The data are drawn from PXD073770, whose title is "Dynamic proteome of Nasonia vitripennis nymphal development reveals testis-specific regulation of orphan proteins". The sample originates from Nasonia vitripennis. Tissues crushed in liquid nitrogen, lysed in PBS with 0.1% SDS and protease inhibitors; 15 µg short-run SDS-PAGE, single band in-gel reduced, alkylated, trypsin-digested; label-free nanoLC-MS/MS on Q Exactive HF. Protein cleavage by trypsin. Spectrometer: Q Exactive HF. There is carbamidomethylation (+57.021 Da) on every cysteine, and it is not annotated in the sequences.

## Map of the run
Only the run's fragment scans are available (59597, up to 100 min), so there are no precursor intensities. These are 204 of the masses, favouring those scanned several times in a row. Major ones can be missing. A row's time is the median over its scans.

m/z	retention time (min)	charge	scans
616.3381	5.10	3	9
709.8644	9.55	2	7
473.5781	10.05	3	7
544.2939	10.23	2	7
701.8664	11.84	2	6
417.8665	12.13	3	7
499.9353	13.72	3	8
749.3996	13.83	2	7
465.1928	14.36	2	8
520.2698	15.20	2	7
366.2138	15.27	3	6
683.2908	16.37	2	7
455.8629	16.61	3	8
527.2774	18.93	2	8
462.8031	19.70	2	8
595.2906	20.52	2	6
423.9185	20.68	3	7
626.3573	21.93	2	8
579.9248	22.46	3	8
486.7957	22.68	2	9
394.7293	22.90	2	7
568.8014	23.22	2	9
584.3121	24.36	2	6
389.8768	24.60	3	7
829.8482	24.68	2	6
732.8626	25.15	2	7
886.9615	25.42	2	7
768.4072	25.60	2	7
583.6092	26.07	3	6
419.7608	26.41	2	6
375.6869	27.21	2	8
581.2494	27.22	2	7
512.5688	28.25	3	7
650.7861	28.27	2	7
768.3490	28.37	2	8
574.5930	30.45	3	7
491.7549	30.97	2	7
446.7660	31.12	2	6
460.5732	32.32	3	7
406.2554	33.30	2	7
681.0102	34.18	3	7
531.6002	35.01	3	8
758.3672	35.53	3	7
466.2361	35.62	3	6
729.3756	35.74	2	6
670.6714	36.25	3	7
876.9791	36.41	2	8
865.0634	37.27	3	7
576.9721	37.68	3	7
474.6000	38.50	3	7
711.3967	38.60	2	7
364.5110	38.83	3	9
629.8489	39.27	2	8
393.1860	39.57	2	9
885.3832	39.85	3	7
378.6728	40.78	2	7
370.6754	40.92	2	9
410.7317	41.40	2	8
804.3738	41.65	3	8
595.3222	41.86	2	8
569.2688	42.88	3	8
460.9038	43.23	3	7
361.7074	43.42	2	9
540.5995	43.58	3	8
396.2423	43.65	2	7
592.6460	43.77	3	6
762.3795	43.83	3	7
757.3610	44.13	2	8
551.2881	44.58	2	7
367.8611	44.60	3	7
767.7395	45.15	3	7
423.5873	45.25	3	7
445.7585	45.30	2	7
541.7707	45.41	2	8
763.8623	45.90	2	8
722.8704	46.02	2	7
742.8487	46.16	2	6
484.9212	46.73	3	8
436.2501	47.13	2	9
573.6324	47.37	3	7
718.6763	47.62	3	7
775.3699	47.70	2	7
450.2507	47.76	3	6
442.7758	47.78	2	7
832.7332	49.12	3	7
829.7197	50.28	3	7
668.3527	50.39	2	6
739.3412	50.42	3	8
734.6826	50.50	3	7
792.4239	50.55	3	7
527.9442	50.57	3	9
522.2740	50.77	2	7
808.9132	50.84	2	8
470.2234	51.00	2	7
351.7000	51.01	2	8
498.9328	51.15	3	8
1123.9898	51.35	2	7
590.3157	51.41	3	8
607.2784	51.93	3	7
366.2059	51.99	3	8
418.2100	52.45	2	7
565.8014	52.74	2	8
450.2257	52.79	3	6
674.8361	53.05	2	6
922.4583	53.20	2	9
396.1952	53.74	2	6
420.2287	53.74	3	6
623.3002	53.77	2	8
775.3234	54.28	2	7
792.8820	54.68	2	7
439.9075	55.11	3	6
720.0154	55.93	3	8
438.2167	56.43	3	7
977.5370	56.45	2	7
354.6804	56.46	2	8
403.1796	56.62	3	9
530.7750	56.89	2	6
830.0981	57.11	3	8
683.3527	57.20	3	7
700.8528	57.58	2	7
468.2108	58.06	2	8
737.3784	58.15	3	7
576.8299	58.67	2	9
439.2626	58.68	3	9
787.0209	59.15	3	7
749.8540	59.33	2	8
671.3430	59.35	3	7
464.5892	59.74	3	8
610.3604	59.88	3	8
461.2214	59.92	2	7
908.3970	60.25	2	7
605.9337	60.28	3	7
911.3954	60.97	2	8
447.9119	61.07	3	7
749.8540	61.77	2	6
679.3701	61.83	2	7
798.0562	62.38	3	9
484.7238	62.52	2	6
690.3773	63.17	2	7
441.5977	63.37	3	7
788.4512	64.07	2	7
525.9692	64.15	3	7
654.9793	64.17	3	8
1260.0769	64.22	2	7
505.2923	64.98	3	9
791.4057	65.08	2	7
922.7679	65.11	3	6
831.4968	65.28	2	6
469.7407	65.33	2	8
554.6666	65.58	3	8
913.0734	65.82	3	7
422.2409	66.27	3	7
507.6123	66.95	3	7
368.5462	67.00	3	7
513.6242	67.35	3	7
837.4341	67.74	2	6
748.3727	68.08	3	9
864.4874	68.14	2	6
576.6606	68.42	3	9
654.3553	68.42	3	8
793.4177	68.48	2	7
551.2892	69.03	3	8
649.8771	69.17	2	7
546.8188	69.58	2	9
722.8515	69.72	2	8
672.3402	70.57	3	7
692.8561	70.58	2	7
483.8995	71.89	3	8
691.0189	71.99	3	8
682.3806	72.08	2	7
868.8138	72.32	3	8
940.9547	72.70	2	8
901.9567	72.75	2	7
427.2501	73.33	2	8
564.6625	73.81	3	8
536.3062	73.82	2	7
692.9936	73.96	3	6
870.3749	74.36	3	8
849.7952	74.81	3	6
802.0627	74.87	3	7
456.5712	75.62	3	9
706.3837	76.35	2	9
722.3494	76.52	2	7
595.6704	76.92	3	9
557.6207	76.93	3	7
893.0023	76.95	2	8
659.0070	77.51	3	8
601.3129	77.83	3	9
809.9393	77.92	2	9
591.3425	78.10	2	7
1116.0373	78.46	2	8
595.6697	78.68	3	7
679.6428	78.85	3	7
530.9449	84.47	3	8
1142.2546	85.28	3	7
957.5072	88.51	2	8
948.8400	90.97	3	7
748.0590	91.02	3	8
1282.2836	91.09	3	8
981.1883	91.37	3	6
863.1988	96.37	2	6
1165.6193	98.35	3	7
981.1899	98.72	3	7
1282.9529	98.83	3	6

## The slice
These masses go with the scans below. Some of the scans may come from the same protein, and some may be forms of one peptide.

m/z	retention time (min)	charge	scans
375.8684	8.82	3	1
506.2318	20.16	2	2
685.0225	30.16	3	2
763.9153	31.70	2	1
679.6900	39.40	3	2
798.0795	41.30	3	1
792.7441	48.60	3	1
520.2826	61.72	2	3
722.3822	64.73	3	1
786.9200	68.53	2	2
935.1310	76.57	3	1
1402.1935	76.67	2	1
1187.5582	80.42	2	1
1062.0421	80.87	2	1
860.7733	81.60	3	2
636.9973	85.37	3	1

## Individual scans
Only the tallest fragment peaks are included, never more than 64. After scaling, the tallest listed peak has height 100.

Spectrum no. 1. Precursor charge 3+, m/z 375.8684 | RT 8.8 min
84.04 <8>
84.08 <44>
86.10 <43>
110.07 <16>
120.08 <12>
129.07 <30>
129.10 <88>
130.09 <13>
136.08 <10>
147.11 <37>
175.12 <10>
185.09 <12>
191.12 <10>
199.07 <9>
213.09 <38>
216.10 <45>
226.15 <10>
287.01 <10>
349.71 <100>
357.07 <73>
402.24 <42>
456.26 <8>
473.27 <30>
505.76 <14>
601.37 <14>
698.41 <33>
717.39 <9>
Explained peaks:
m/z 84.08: Imm-K-NH3
m/z 129.10: y1-H2O
m/z 130.09: y1-NH3
m/z 147.11: y1
m/z 185.09: internal-PD-CO
m/z 199.07: b2-NH3
m/z 213.09: internal-PD
m/z 216.10: b2
m/z 226.15: internal-PK
m/z 349.71: y7²⁺
m/z 402.24: y4
m/z 473.27: y5
m/z 601.37: y6
m/z 698.41: y7
Shortlist:
1. TNPDPKAPASK | 0.99
From: Medium-chain specific acyl-CoA dehydrogenase, mitochondrial (100114108, A0A7M7QWU1)

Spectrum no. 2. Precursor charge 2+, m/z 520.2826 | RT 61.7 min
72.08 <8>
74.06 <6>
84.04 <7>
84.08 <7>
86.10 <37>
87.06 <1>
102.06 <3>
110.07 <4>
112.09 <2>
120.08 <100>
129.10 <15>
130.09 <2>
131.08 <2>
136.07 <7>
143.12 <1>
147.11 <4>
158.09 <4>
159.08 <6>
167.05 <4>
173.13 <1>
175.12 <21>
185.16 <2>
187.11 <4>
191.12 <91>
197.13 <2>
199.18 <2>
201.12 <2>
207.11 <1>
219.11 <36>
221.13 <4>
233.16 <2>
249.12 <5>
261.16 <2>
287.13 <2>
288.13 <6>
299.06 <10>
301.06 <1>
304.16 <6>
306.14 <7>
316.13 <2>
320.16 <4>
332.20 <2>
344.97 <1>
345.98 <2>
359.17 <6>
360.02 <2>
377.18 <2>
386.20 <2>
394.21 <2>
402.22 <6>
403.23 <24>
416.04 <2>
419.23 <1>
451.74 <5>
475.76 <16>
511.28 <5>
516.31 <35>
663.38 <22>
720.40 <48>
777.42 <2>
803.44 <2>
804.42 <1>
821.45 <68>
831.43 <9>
Explained peaks:
m/z 72.08: Imm-V
m/z 74.06: Imm-T
m/z 84.04: Imm-E-H2O
m/z 86.10: Imm-L/I
m/z 102.06: Imm-E
m/z 112.09: Imm-R-NH3
m/z 120.08: Imm-F
m/z 131.08: internal-TG-CO
m/z 158.09: y1-NH3
m/z 159.08: internal-TG
m/z 175.12: y1
m/z 191.12: a2
m/z 219.11: b2
m/z 221.13: internal-FT-CO
m/z 233.16: internal-FI-CO
m/z 249.12: internal-FT
m/z 261.16: internal-FI
m/z 287.13: y2-NH3
m/z 288.13: internal-FTG-H2O
m/z 304.16: y2
m/z 306.14: internal-FTG
m/z 320.16: b3
m/z 332.20: y5²⁺
m/z 359.17: b4-H2O
m/z 377.18: b4
m/z 386.20: y3-NH3
m/z 402.22: y7-H2O²⁺
m/z 403.23: y3
m/z 419.23: internal-TGFI
m/z 475.76: y8-H2O²⁺
m/z 511.28: p-H2O²⁺
m/z 516.31: y4
m/z 663.38: y5
m/z 720.40: y6
m/z 803.44: y7-H2O
m/z 804.42: y7-NH3
m/z 821.45: y7
Shortlist:
1. AFTGFIVER | 0.99
From: Medium-chain specific acyl-CoA dehydrogenase, mitochondrial (100114108, A0A7M7QWU1)

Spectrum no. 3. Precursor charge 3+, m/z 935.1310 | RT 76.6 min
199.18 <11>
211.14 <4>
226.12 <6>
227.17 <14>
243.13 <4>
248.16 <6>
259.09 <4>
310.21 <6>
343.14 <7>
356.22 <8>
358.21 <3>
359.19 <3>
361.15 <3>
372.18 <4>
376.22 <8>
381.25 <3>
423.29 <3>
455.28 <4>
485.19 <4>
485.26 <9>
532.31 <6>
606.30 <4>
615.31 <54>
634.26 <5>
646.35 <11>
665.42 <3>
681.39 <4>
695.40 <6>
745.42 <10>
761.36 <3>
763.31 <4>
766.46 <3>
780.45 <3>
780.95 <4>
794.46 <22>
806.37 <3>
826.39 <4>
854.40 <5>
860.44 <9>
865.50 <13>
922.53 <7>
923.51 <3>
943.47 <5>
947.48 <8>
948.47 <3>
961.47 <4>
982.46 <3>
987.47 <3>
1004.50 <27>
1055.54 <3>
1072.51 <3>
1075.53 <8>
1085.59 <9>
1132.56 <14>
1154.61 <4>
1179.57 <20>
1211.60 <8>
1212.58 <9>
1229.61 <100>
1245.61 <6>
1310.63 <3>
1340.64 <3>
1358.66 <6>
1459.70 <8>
Explained peaks:
m/z 199.18: a2
m/z 211.14: internal-PL
m/z 226.12: internal-PGA
m/z 227.17: b2
m/z 243.13: internal-LE
m/z 248.16: y2
m/z 259.09: internal-EE
m/z 310.21: internal-PLV
m/z 343.14: internal-CVT-H2O
m/z 356.22: b3
m/z 358.21: y3-H2O
m/z 359.19: y3-NH3
m/z 361.15: internal-CVT
m/z 372.18: internal-LEE
m/z 376.22: y3
m/z 381.25: internal-PLVA
m/z 485.26: b4
m/z 532.31: y5
m/z 606.30: y13-H2O²⁺
m/z 615.31: y13²⁺
m/z 646.35: y6
m/z 695.40: b6
m/z 745.42: y7
m/z 794.46: b7
m/z 860.44: y8
m/z 865.50: b8
m/z 922.53: b9
m/z 947.48: y9
m/z 987.47: y10-NH3
m/z 1004.50: y10
m/z 1075.53: y11
m/z 1085.59: b10
m/z 1132.56: y12
m/z 1211.60: y13-H2O
m/z 1212.58: y13-NH3
m/z 1229.61: y13
m/z 1245.61: b11
m/z 1340.64: y14-H2O
m/z 1358.66: y14
m/z 1459.70: y15
Shortlist:
1. LLEEPLVAGYCVTEPGAGSDVNGVQTK | 0.99
From: Medium-chain specific acyl-CoA dehydrogenase, mitochondrial (100114108, A0A7M7QWU1)

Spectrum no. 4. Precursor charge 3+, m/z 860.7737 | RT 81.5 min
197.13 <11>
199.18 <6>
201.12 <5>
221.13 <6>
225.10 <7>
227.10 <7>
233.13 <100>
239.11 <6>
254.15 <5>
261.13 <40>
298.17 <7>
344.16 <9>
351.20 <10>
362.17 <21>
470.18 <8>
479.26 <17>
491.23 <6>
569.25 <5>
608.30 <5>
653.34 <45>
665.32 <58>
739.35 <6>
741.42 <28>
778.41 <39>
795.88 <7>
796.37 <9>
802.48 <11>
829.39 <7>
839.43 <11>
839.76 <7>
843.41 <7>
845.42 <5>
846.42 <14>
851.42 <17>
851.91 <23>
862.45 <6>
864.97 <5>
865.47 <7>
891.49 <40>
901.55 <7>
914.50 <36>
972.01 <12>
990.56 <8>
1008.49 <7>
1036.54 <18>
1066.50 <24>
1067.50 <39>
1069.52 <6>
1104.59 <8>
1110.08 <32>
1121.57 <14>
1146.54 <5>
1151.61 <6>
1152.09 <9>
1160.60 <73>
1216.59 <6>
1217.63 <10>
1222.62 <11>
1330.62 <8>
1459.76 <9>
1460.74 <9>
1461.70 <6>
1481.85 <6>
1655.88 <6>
Explained peaks:
m/z 197.13: b2-CH4SO
m/z 227.10: internal-PE
m/z 233.13: a2
m/z 261.13: b2
m/z 298.17: b3-CH4SO
m/z 344.16: b3-H2O
m/z 351.20: y3
m/z 362.17: b3
m/z 479.26: y5
m/z 491.23: b4-H2O
m/z 569.25: internal-PEENV
m/z 608.30: y6
m/z 665.32: y7
m/z 778.41: y8
m/z 795.88: b13²⁺
m/z 839.43: p-CH4SO³⁺
m/z 845.42: b14²⁺
m/z 864.97: y16²⁺
m/z 865.47: y16²⁺ M+1
m/z 891.49: y9
m/z 914.50: y17²⁺
m/z 972.01: y18²⁺
m/z 990.56: y10
m/z 1008.49: b8
m/z 1036.54: y19²⁺
m/z 1104.59: y11
m/z 1110.08: y20²⁺
m/z 1121.57: b9
m/z 1152.09: y21-NH3²⁺
m/z 1160.60: y21²⁺
m/z 1330.62: b11-NH3
m/z 1459.76: y14
Shortlist:
1. M[+15.9949]ITFEDVRIPEENVLIGEGAGFK | 0.99
From: Medium-chain specific acyl-CoA dehydrogenase, mitochondrial (100114108, A0A7M7QWU1)

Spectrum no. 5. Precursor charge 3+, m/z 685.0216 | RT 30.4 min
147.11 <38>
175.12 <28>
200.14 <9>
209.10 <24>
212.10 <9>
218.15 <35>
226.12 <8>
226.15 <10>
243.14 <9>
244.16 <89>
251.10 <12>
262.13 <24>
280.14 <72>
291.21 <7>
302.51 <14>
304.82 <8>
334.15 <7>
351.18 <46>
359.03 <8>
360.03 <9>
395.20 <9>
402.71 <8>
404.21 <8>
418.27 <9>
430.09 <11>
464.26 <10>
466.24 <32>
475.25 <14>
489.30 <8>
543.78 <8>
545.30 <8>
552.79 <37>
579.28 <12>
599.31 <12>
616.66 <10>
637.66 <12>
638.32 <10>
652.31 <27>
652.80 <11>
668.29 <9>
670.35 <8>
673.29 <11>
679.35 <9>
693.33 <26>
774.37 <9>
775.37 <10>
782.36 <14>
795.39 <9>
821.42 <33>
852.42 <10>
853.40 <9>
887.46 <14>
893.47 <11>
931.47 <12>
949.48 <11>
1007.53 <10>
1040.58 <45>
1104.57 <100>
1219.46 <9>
Explained peaks:
m/z 147.11: y1
m/z 200.14: y2-H2O
m/z 209.10: internal-AH
m/z 212.10: internal-PN
m/z 218.15: y2
m/z 226.12: internal-QP
m/z 243.14: internal-NK
m/z 262.13: b3-H2O
m/z 280.14: b3
m/z 351.18: b4
m/z 402.71: b8-NH3²⁺
m/z 418.27: y4
m/z 464.26: b5
m/z 466.24: b9-H2O²⁺
m/z 475.25: b9²⁺
m/z 489.30: y5
m/z 543.78: y11-H2O²⁺
m/z 552.79: y11²⁺
m/z 579.28: b6
m/z 637.66: y18³⁺
m/z 679.35: p-NH3³⁺
m/z 693.33: b7
m/z 774.37: b15-NH3²⁺
m/z 795.39: y15²⁺
m/z 821.42: b8
m/z 853.40: b17-NH3²⁺
m/z 887.46: y17²⁺
m/z 893.47: y9
m/z 931.47: b9-H2O
m/z 949.48: b9
m/z 1007.53: y10
m/z 1104.57: y11
Shortlist:
1. AAHALDNKQPNGSM[+15.9949]LASIAK | 0.99
From: Medium-chain specific acyl-CoA dehydrogenase, mitochondrial (100114108, A0A7M7QWU1)

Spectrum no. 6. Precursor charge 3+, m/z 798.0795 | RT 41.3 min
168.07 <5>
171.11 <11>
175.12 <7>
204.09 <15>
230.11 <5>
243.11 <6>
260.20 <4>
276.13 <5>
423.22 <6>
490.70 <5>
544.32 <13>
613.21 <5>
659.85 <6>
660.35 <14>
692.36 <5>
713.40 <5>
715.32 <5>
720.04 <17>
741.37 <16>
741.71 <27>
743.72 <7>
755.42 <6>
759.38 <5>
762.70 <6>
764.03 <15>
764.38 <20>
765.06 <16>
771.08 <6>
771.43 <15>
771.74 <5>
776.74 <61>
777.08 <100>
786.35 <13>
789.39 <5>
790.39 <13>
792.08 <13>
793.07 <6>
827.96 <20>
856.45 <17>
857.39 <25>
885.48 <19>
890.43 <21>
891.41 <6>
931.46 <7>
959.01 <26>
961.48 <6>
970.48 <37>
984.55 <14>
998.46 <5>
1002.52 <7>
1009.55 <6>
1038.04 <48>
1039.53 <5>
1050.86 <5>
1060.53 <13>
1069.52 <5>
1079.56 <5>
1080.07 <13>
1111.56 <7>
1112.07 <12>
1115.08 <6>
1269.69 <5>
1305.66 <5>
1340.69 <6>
Explained peaks:
m/z 171.11: b2
m/z 175.12: y1
m/z 544.32: y5
m/z 692.36: y20³⁺
m/z 713.40: y14²⁺
m/z 741.37: y21³⁺
m/z 741.71: y21³⁺ M+1
m/z 771.43: y8
m/z 776.74: p-CH4SO³⁺
m/z 777.08: p-CH4SO³⁺ M+1
m/z 792.08: p-H2O³⁺
m/z 827.96: y16²⁺
m/z 885.48: y17²⁺
m/z 931.46: y9
m/z 959.01: y18²⁺
m/z 1002.52: y10
m/z 1009.55: y19²⁺
m/z 1038.04: y20²⁺
m/z 1079.56: y21-CH4SO²⁺
m/z 1111.56: y21²⁺
m/z 1112.07: y21²⁺ M+1
m/z 1269.69: y13
Shortlist:
1. VAM[+15.9949]GTFDKTRPAVACGAVGLAQR | 0.99
From: Medium-chain specific acyl-CoA dehydrogenase, mitochondrial (100114108, A0A7M7QWU1)

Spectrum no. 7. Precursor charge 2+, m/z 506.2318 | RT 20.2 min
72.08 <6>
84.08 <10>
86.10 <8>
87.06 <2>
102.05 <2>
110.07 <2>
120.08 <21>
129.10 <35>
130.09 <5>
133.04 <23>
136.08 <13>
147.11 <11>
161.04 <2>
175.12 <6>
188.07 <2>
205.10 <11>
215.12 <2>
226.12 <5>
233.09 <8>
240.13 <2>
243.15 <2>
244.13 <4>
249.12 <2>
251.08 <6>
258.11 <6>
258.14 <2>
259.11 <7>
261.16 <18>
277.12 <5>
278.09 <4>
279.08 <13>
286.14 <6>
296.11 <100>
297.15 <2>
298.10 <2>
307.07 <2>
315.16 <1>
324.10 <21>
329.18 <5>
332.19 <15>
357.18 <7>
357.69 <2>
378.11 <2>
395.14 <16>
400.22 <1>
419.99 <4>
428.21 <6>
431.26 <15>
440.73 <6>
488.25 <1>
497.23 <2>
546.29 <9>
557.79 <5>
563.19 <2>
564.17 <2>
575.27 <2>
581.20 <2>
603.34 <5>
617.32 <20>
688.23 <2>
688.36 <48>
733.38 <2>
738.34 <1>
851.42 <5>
Explained peaks:
m/z 72.08: Imm-V
m/z 84.08: Imm-K-NH3
m/z 87.06: Imm-N
m/z 129.10: y1-H2O
m/z 130.09: y1-NH3
m/z 133.04: a1
m/z 136.08: Imm-Y
m/z 147.11: y1
m/z 243.15: y2-H2O
m/z 244.13: y2-NH3
m/z 258.11: internal-AAD
m/z 261.16: y2
m/z 286.14: internal-ADV
m/z 296.11: a2
m/z 315.16: y3-NH3
m/z 324.10: b2
m/z 332.19: y3
m/z 357.18: internal-AADV
m/z 395.14: b3
m/z 431.26: y4
m/z 497.23: p-H2O²⁺
m/z 546.29: y5
m/z 563.19: b5-H2O
m/z 581.20: b5
m/z 617.32: y6
m/z 688.36: y7
m/z 851.42: y8
Shortlist:
1. CYAADVANK | 0.99
From: Medium-chain specific acyl-CoA dehydrogenase, mitochondrial (100114108, A0A7M7QWU1)

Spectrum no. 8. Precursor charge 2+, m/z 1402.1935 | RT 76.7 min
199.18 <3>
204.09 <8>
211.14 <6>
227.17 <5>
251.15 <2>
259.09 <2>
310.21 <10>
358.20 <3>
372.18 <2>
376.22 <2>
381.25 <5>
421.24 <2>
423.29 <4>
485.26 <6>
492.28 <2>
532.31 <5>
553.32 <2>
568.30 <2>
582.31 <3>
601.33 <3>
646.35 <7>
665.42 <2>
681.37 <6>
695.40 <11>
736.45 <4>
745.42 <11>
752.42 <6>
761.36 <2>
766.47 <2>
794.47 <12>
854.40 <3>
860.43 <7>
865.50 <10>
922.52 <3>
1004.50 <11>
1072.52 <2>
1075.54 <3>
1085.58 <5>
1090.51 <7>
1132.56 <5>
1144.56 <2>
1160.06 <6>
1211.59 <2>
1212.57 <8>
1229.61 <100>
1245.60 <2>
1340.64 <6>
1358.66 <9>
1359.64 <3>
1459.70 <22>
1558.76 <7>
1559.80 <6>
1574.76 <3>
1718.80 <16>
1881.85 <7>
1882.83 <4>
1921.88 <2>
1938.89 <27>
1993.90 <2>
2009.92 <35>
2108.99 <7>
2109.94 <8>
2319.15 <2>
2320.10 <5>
Same neutral mass as scan 3, in a different charge state and at about the same time. The peaks in common include that scan's y7, y8, y10, y11, y12, y13, y14 and y15.
Explained peaks:
m/z 199.18: a2
m/z 211.14: internal-PL
m/z 227.17: b2
m/z 259.09: internal-EE
m/z 310.21: internal-PLV
m/z 358.20: y3-H2O
m/z 372.18: internal-LEE
m/z 376.22: y3
m/z 381.25: internal-PLVA
m/z 485.26: b4
m/z 532.31: y5
m/z 582.31: b5
m/z 601.33: internal-PLVAGY
m/z 646.35: y6
m/z 695.40: b6
m/z 745.42: y7
m/z 766.47: a7
m/z 794.47: b7
m/z 860.43: y8
m/z 865.50: b8
m/z 922.52: b9
m/z 1004.50: y10
m/z 1075.54: y11
m/z 1085.58: b10
m/z 1132.56: y12
m/z 1160.06: y23²⁺
m/z 1211.59: y13-H2O
m/z 1212.57: y13-NH3
m/z 1229.61: y13
m/z 1245.60: b11
m/z 1340.64: y14-H2O
m/z 1358.66: y14
m/z 1459.70: y15
m/z 1558.76: y16
m/z 1574.76: b14
m/z 1718.80: y17
m/z 1881.85: y18
m/z 1921.88: y19-NH3
m/z 1938.89: y19
m/z 2009.92: y20
m/z 2108.99: y21
m/z 2319.15: y23
Shortlist:
1. LLEEPLVAGYCVTEPGAGSDVNGVQTK | 0.99
From: Medium-chain specific acyl-CoA dehydrogenase, mitochondrial (100114108, A0A7M7QWU1)

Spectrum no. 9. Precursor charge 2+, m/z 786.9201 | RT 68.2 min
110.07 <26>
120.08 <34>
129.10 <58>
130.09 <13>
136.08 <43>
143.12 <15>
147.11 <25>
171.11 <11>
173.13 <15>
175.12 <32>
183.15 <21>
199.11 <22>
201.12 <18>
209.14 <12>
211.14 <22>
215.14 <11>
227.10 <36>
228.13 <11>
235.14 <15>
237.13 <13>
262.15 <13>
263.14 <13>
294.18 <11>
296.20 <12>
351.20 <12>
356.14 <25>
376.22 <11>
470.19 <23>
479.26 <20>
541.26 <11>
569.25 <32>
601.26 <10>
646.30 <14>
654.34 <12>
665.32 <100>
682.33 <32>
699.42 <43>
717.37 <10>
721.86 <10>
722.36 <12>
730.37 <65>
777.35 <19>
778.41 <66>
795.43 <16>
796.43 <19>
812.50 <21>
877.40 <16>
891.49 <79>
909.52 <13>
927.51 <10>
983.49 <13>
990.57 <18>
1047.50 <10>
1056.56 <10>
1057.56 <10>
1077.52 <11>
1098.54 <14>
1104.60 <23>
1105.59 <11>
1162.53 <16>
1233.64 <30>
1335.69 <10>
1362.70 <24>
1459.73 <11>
Compared with scan 4, the neutral mass is about 1007.47 Da lighter. Recurring here: that scan's y3, y5, y7, y8, y9, y10, y11 and y14.
Explained peaks:
m/z 120.08: Imm-F
m/z 129.10: y1-H2O
m/z 130.09: y1-NH3
m/z 143.12: internal-IG-CO
m/z 147.11: y1
m/z 171.11: internal-IG
m/z 183.15: a2
m/z 199.11: internal-PE-CO
m/z 211.14: b2
m/z 227.10: internal-PE
m/z 294.18: y2
m/z 351.20: y3
m/z 356.14: internal-PEE
m/z 470.19: internal-PEEN
m/z 479.26: y5
m/z 569.25: internal-PEENV
m/z 665.32: y7
m/z 682.33: b6
m/z 721.86: y14-NH3²⁺
m/z 722.36: y14-NH3²⁺ M+1
m/z 730.37: y14²⁺
m/z 778.41: y8
m/z 795.43: b7
m/z 891.49: y9
m/z 990.57: y10
m/z 1104.60: y11
m/z 1233.64: y12
m/z 1362.70: y13
m/z 1459.73: y14
Shortlist:
1. IPEENVLIGEGAGFK | 0.99
From: Medium-chain specific acyl-CoA dehydrogenase, mitochondrial (100114108, A0A7M7QWU1)

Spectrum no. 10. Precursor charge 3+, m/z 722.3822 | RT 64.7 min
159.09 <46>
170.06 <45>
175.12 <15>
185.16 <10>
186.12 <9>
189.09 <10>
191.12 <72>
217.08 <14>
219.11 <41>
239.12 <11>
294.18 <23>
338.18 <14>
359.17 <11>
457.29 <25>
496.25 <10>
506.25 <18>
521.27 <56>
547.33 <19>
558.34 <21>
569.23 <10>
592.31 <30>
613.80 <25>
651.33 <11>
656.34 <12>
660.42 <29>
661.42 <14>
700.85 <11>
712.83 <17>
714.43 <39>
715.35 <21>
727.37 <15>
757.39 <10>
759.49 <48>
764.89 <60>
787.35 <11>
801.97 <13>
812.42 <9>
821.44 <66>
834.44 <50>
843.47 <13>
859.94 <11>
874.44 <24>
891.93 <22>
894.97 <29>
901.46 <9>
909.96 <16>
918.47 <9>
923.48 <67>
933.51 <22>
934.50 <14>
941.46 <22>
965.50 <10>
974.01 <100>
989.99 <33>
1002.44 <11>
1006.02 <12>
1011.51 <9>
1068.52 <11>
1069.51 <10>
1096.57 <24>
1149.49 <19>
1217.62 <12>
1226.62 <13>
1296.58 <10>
Explained peaks:
m/z 159.09: Imm-W
m/z 191.12: a2
m/z 219.11: b2
m/z 359.17: b4-H2O
m/z 457.29: y4
m/z 558.34: y5
m/z 714.43: y7
m/z 764.89: y13²⁺
m/z 812.42: y14-H2O²⁺
m/z 821.44: y14²⁺
m/z 843.47: y8
m/z 894.97: y15²⁺
m/z 923.48: y16²⁺
m/z 965.50: y17-NH3²⁺
m/z 974.01: y17²⁺
Shortlist:
1. AFTGFIVERDWEGVTPGRK | 0.90
From: Medium-chain specific acyl-CoA dehydrogenase, mitochondrial (100114108, A0A7M7QWU1)
Further peaks fit a co-eluting peptide: WPVEEQDGKYVLEAPGGYK (3+), giving y5 521.27, y6 592.31, y8 834.44, y9 933.51, y10 1096.57

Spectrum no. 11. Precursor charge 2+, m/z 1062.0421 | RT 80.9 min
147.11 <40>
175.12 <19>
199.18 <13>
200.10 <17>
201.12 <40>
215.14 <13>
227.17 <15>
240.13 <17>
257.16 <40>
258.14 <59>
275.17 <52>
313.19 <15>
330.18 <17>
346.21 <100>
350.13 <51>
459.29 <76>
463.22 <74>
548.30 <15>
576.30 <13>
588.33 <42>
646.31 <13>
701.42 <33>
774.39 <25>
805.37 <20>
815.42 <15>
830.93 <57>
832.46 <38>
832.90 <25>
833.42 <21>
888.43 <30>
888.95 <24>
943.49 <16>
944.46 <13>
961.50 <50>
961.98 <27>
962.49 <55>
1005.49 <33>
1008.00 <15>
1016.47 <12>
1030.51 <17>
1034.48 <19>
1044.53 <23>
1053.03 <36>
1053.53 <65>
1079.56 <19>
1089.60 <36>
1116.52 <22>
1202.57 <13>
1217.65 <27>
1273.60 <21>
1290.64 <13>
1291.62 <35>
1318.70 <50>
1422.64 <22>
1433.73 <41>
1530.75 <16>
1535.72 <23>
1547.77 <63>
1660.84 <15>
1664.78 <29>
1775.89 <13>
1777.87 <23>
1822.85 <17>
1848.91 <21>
Explained peaks:
m/z 147.11: y1
m/z 200.10: internal-AQ
m/z 201.12: b2
m/z 257.16: y2-H2O
m/z 258.14: y2-NH3
m/z 275.17: y2
m/z 313.19: internal-LAQ
m/z 330.18: b3-H2O
m/z 346.21: y3
m/z 350.13: internal-SFD
m/z 459.29: y4
m/z 463.22: b4
m/z 548.30: a5
m/z 576.30: b5
m/z 588.33: y5
m/z 646.31: b11²⁺
m/z 701.42: y6
m/z 774.39: y13²⁺
m/z 805.37: b7
m/z 815.42: y7-NH3
m/z 830.93: y14²⁺
m/z 832.46: y7
m/z 832.90: b14²⁺
m/z 888.43: y15²⁺
m/z 943.49: y8-H2O
m/z 944.46: y8-NH3
m/z 961.50: y8
m/z 961.98: y16²⁺
m/z 962.49: y16²⁺ M+1
m/z 1005.49: y17²⁺
m/z 1016.47: b9-H2O
m/z 1034.48: b9
m/z 1053.03: p-H2O²⁺
m/z 1053.53: p-NH3²⁺
m/z 1089.60: y9
m/z 1217.65: y10
m/z 1273.60: b11-H2O
m/z 1291.62: b11
m/z 1318.70: y11
m/z 1422.64: b12
m/z 1433.73: y12
m/z 1530.75: y13-NH3
m/z 1535.72: b13
m/z 1547.77: y13
m/z 1660.84: y14
m/z 1664.78: b14
m/z 1775.89: y15
m/z 1777.87: b15
m/z 1848.91: b16
Shortlist:
1. ISFDLNDTQKEMLELAQK | 0.99
From: Medium-chain specific acyl-CoA dehydrogenase, mitochondrial (100114108, A0A7M7QWU1)

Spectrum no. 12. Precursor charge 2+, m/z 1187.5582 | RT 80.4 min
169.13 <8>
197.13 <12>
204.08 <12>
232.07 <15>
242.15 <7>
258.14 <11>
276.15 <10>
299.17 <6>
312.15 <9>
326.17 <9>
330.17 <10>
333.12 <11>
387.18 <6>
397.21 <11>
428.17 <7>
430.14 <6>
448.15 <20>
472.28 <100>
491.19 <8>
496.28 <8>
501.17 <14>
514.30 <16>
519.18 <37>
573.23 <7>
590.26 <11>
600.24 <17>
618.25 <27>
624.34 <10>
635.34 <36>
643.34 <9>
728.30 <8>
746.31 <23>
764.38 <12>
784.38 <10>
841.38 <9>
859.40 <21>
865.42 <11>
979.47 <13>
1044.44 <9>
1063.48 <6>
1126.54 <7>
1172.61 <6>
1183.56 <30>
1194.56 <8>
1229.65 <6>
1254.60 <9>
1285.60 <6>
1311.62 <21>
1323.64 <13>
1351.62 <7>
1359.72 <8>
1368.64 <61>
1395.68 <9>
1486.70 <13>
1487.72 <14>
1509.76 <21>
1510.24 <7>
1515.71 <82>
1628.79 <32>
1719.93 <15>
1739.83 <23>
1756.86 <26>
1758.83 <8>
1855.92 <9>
Explained peaks:
m/z 169.13: internal-PV-CO
m/z 197.13: internal-PV
m/z 204.08: a2
m/z 232.07: b2
m/z 242.15: internal-QI
m/z 258.14: y2-H2O
m/z 276.15: y2
m/z 299.17: internal-AVQ
m/z 326.17: internal-PVE
m/z 333.12: b3
m/z 387.18: internal-TDAV
m/z 430.14: b4-H2O
m/z 448.15: b4
m/z 472.28: y4
m/z 491.19: a5
m/z 501.17: b5-H2O
m/z 519.18: b5
m/z 590.26: a6
m/z 600.24: b6-H2O
m/z 618.25: b6
m/z 635.34: y5
m/z 728.30: b7-H2O
m/z 746.31: b7
m/z 764.38: y6
m/z 841.38: b8-H2O
m/z 859.40: b8
m/z 865.42: y7
m/z 979.47: y8
m/z 1063.48: b10
m/z 1126.54: y9
m/z 1183.56: y10
m/z 1254.60: y11
m/z 1311.62: y12
m/z 1351.62: y13-NH3
m/z 1368.64: y13
m/z 1515.71: y14
m/z 1628.79: y15
m/z 1739.83: y16-NH3
m/z 1756.86: y16
m/z 1855.92: y17
Shortlist:
1. CATDAVQIFGGAGFNTEYPVEK | 0.99
From: Medium-chain specific acyl-CoA dehydrogenase, mitochondrial (100114108, A0A7M7QWU1)

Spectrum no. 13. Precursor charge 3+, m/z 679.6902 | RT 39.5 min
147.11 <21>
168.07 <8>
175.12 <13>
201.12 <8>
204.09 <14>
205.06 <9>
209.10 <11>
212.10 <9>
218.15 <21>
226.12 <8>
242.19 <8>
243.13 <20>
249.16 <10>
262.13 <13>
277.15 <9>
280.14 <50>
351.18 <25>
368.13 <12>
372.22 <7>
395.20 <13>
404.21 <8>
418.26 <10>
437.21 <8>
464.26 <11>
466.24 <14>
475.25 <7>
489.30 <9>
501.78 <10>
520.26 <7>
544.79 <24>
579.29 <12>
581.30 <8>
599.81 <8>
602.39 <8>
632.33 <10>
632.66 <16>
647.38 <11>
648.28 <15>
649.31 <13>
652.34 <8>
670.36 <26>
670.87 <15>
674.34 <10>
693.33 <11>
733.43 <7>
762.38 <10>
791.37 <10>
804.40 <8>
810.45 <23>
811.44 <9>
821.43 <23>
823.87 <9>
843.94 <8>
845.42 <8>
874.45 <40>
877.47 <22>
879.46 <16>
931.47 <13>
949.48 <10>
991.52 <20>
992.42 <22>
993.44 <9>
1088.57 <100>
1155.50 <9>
Compared with scan 5, the neutral mass is about 15.99 Da lighter. Shared peaks include scan 5's b7, b8, b9, b9²⁺, y1, y2, y4 and y5. Shifted by that mass, divided by the ion's charge: that scan's y9 to 877.47, y10 to 991.52, y11 to 1088.57, y11²⁺ to 544.79, y17²⁺ to 879.46.
Explained peaks:
m/z 147.11: y1
m/z 201.12: y2-NH3
m/z 209.10: internal-AH
m/z 212.10: internal-PN
m/z 218.15: y2
m/z 226.12: internal-QP
m/z 262.13: b3-H2O
m/z 280.14: b3
m/z 351.18: b4
m/z 418.26: y4
m/z 437.21: internal-HALD
m/z 464.26: b5
m/z 466.24: b9-H2O²⁺
m/z 475.25: b9²⁺
m/z 489.30: y5
m/z 544.79: y11²⁺
m/z 579.29: b6
m/z 599.81: y12-H2O²⁺
m/z 602.39: y6
m/z 632.33: y18³⁺
m/z 632.66: y18³⁺ M+1
m/z 693.33: b7
m/z 733.43: y7
m/z 804.40: b8-NH3
m/z 821.43: b8
m/z 843.94: y16²⁺
m/z 877.47: y9
m/z 879.46: y17²⁺
m/z 931.47: b9-H2O
m/z 949.48: b9
m/z 991.52: y10
m/z 1088.57: y11
Shortlist:
1. AAHALDNKQPNGSMLASIAK | 0.99
From: Medium-chain specific acyl-CoA dehydrogenase, mitochondrial (100114108, A0A7M7QWU1)

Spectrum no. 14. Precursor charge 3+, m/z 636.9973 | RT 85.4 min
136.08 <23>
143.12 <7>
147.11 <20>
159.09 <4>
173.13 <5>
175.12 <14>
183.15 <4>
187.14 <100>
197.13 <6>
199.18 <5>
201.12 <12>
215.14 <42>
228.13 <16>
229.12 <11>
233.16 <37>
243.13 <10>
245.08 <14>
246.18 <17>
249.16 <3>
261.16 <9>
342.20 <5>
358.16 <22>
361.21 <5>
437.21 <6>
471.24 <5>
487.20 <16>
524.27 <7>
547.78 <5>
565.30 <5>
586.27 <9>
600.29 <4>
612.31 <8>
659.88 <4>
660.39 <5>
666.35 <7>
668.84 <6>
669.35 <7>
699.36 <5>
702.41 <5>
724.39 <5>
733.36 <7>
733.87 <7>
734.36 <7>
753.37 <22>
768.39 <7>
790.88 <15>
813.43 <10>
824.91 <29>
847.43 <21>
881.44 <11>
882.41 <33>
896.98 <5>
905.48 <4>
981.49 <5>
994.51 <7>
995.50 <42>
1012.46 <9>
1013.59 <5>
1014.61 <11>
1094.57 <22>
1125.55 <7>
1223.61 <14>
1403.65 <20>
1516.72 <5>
Explained peaks:
m/z 136.08: Imm-Y
m/z 147.11: y1
m/z 233.16: a2
m/z 246.18: y2
m/z 261.16: b2
m/z 361.21: y3
m/z 524.27: y4
m/z 768.39: y6
m/z 824.91: y13²⁺
m/z 847.43: b7
m/z 881.44: y14²⁺
m/z 994.51: b8
Shortlist:
1. FLADRPFFFMIYDVK | 0.98
From: Serpin domain-containing protein (A0A7M7H0H9)
Further peaks fit a co-eluting peptide: TLIDELEVIEGMKFDR (3+), giving y1 175.12, b2 215.14, y3 437.21, y4 565.30, y6 753.37, y7 882.41, y8 995.50, y9 1094.57, y10 1223.61

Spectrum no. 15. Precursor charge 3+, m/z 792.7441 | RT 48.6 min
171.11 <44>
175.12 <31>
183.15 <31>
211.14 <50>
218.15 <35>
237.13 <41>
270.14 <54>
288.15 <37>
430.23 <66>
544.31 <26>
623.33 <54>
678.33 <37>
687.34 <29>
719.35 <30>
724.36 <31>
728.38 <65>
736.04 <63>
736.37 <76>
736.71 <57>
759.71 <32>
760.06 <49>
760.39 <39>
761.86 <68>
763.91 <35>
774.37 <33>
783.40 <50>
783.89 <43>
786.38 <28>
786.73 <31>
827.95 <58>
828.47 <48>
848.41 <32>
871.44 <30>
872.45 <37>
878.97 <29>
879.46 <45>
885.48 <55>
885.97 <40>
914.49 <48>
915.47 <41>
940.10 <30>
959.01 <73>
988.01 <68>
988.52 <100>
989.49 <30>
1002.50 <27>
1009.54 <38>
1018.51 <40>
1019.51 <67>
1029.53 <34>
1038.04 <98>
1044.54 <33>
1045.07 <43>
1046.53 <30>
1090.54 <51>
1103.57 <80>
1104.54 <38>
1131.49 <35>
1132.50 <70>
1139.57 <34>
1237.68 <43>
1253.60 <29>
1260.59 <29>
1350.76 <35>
Relative to scan 6, this peptide measures about 16.01 Da lighter. The peaks in common include scan 6's y1, y5, y10, y16²⁺, y17²⁺, y18²⁺, y19²⁺ and y20²⁺. Shifted by that mass, divided by the ion's charge: scan 6's y21²⁺ to 1103.57, y21³⁺ to 736.04.
Explained peaks:
m/z 171.11: b2
m/z 175.12: y1
m/z 544.31: y5
m/z 736.04: y21³⁺
m/z 763.91: y15²⁺
m/z 786.73: p-H2O³⁺
m/z 827.95: y16²⁺
m/z 885.48: y17²⁺
m/z 959.01: y18²⁺
m/z 1002.50: y10
m/z 1009.54: y19²⁺
m/z 1029.53: y20-NH3²⁺
m/z 1038.04: y20²⁺
m/z 1090.54: b10-NH3
m/z 1103.57: y21²⁺
Shortlist:
1. VAMGTFDKTRPAVACGAVGLAQR | 0.90
From: Medium-chain specific acyl-CoA dehydrogenase, mitochondrial (100114108, A0A7M7QWU1)

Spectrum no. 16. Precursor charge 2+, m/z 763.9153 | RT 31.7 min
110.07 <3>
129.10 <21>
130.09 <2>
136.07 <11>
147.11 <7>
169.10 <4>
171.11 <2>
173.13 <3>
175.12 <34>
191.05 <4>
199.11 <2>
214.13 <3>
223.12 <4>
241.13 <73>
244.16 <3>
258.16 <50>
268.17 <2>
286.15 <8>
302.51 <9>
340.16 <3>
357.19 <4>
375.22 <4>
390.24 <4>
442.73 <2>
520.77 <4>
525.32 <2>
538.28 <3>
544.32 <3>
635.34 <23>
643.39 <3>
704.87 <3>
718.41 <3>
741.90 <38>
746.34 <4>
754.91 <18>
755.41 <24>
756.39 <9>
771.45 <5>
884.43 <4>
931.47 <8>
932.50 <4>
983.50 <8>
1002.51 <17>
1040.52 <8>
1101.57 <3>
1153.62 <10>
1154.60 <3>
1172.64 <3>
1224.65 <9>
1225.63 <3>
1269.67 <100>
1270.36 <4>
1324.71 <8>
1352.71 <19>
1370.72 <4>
Against scan 15, this peptide measures about 849.39 Da lighter. Shared peaks include scan 15's y1, y5 and y10.
Explained peaks:
m/z 169.10: internal-PA
m/z 171.11: internal-AV
m/z 175.12: y1
m/z 241.13: b2-NH3
m/z 258.16: b2
m/z 268.17: internal-PAV
m/z 286.15: y2-NH3
m/z 357.19: y3-NH3
m/z 442.73: b9²⁺
m/z 520.77: b11²⁺
m/z 525.32: b5
m/z 544.32: y5
m/z 635.34: y13²⁺
m/z 643.39: y6
m/z 704.87: y14-NH3²⁺
m/z 754.91: p-H2O²⁺
m/z 755.41: p-NH3²⁺
m/z 756.39: b7
m/z 771.45: y8
m/z 884.43: b9
m/z 931.47: y9
m/z 983.50: b10
m/z 1002.51: y10
m/z 1040.52: b11
m/z 1101.57: y11
m/z 1153.62: b12
m/z 1172.64: y12
m/z 1224.65: b13
m/z 1269.67: y13
m/z 1324.71: a14
m/z 1352.71: b14
Shortlist:
1. TRPAVACGAVGLAQR | 0.99
From: Medium-chain specific acyl-CoA dehydrogenase, mitochondrial (100114108, A0A7M7QWU1)

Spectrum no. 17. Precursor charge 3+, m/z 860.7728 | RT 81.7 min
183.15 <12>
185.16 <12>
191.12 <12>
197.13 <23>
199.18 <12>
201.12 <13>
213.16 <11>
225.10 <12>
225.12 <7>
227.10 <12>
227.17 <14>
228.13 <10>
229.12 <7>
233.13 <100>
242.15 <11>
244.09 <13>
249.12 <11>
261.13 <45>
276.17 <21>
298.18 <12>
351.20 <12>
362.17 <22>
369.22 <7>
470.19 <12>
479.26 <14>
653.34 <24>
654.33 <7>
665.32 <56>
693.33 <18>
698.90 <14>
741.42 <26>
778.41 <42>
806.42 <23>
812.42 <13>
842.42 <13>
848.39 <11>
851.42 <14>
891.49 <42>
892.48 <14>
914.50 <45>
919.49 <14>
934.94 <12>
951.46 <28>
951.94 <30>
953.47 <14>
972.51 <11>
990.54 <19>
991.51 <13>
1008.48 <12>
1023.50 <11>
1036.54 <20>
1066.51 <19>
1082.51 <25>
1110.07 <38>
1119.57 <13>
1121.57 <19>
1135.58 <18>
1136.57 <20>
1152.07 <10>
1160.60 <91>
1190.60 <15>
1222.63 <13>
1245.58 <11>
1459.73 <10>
Same precursor as scan 4 and at about the same time. Recurring here: that scan's y8, y9, y10, y14, y17²⁺, y19²⁺, y20²⁺ and y21²⁺.
Explained peaks:
m/z 185.16: internal-VL-CO
m/z 197.13: b2-CH4SO
m/z 199.18: internal-LI-CO
m/z 213.16: internal-VL
m/z 227.10: internal-PE
m/z 227.17: internal-LI
m/z 233.13: a2
m/z 244.09: internal-EN
m/z 249.12: internal-TF
m/z 261.13: b2
m/z 298.18: b3-CH4SO
m/z 351.20: y3
m/z 362.17: b3
m/z 470.19: internal-PEEN
m/z 479.26: y5
m/z 665.32: y7
m/z 778.41: y8
m/z 891.49: y9
m/z 914.50: y17²⁺
m/z 990.54: y10
m/z 1008.48: b8
m/z 1036.54: y19²⁺
m/z 1110.07: y20²⁺
m/z 1121.57: b9
m/z 1152.07: y21-NH3²⁺
m/z 1160.60: y21²⁺
m/z 1459.73: y14
Shortlist:
1. M[+15.9949]ITFEDVRIPEENVLIGEGAGFK | 0.99
From: Medium-chain specific acyl-CoA dehydrogenase, mitochondrial (100114108, A0A7M7QWU1)

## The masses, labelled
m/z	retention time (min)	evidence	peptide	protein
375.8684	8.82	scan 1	TNPDPKAPASK	Medium-chain specific acyl-CoA dehydrogenase, mitochondrial (A0A7M7QWU1)
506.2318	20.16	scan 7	CYAADVANK	Medium-chain specific acyl-CoA dehydrogenase, mitochondrial (A0A7M7QWU1)
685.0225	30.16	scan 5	AAHALDNKQPNGSM[+15.9949]LASIAK	Medium-chain specific acyl-CoA dehydrogenase, mitochondrial (A0A7M7QWU1)
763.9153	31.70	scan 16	TRPAVACGAVGLAQR	Medium-chain specific acyl-CoA dehydrogenase, mitochondrial (A0A7M7QWU1)
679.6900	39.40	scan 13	AAHALDNKQPNGSMLASIAK	Medium-chain specific acyl-CoA dehydrogenase, mitochondrial (A0A7M7QWU1)
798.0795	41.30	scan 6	VAM[+15.9949]GTFDKTRPAVACGAVGLAQR	Medium-chain specific acyl-CoA dehydrogenase, mitochondrial (A0A7M7QWU1)
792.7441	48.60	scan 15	VAMGTFDKTRPAVACGAVGLAQR	Medium-chain specific acyl-CoA dehydrogenase, mitochondrial (A0A7M7QWU1)
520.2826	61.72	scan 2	AFTGFIVER	Medium-chain specific acyl-CoA dehydrogenase, mitochondrial (A0A7M7QWU1)
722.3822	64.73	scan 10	AFTGFIVERDWEGVTPGRK	Medium-chain specific acyl-CoA dehydrogenase, mitochondrial (A0A7M7QWU1)
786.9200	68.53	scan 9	IPEENVLIGEGAGFK	Medium-chain specific acyl-CoA dehydrogenase, mitochondrial (A0A7M7QWU1)
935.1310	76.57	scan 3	LLEEPLVAGYCVTEPGAGSDVNGVQTK	Medium-chain specific acyl-CoA dehydrogenase, mitochondrial (A0A7M7QWU1)
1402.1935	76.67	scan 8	LLEEPLVAGYCVTEPGAGSDVNGVQTK	Medium-chain specific acyl-CoA dehydrogenase, mitochondrial (A0A7M7QWU1)
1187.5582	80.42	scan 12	CATDAVQIFGGAGFNTEYPVEK	Medium-chain specific acyl-CoA dehydrogenase, mitochondrial (A0A7M7QWU1)
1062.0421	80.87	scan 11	ISFDLNDTQKEMLELAQK	Medium-chain specific acyl-CoA dehydrogenase, mitochondrial (A0A7M7QWU1)
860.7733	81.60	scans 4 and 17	M[+15.9949]ITFEDVRIPEENVLIGEGAGFK	Medium-chain specific acyl-CoA dehydrogenase, mitochondrial (A0A7M7QWU1)
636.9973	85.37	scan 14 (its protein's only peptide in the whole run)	FLADRPFFFMIYDVK	Serpin domain-containing protein (A0A7M7H0H9) (rests on one peptide)

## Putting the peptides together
- Scans 1, 2, 3, 4, 5, 6, 7, 8, 9, 10, 11, 12, 13, 15, 16 and 17: 12 peptides of Medium-chain specific acyl-CoA dehydrogenase, mitochondrial (100114108, A0A7M7QWU1). These scans cover residues 27-44, 139-165, 197-226, 239-284 and 330-380 of its 415 residues.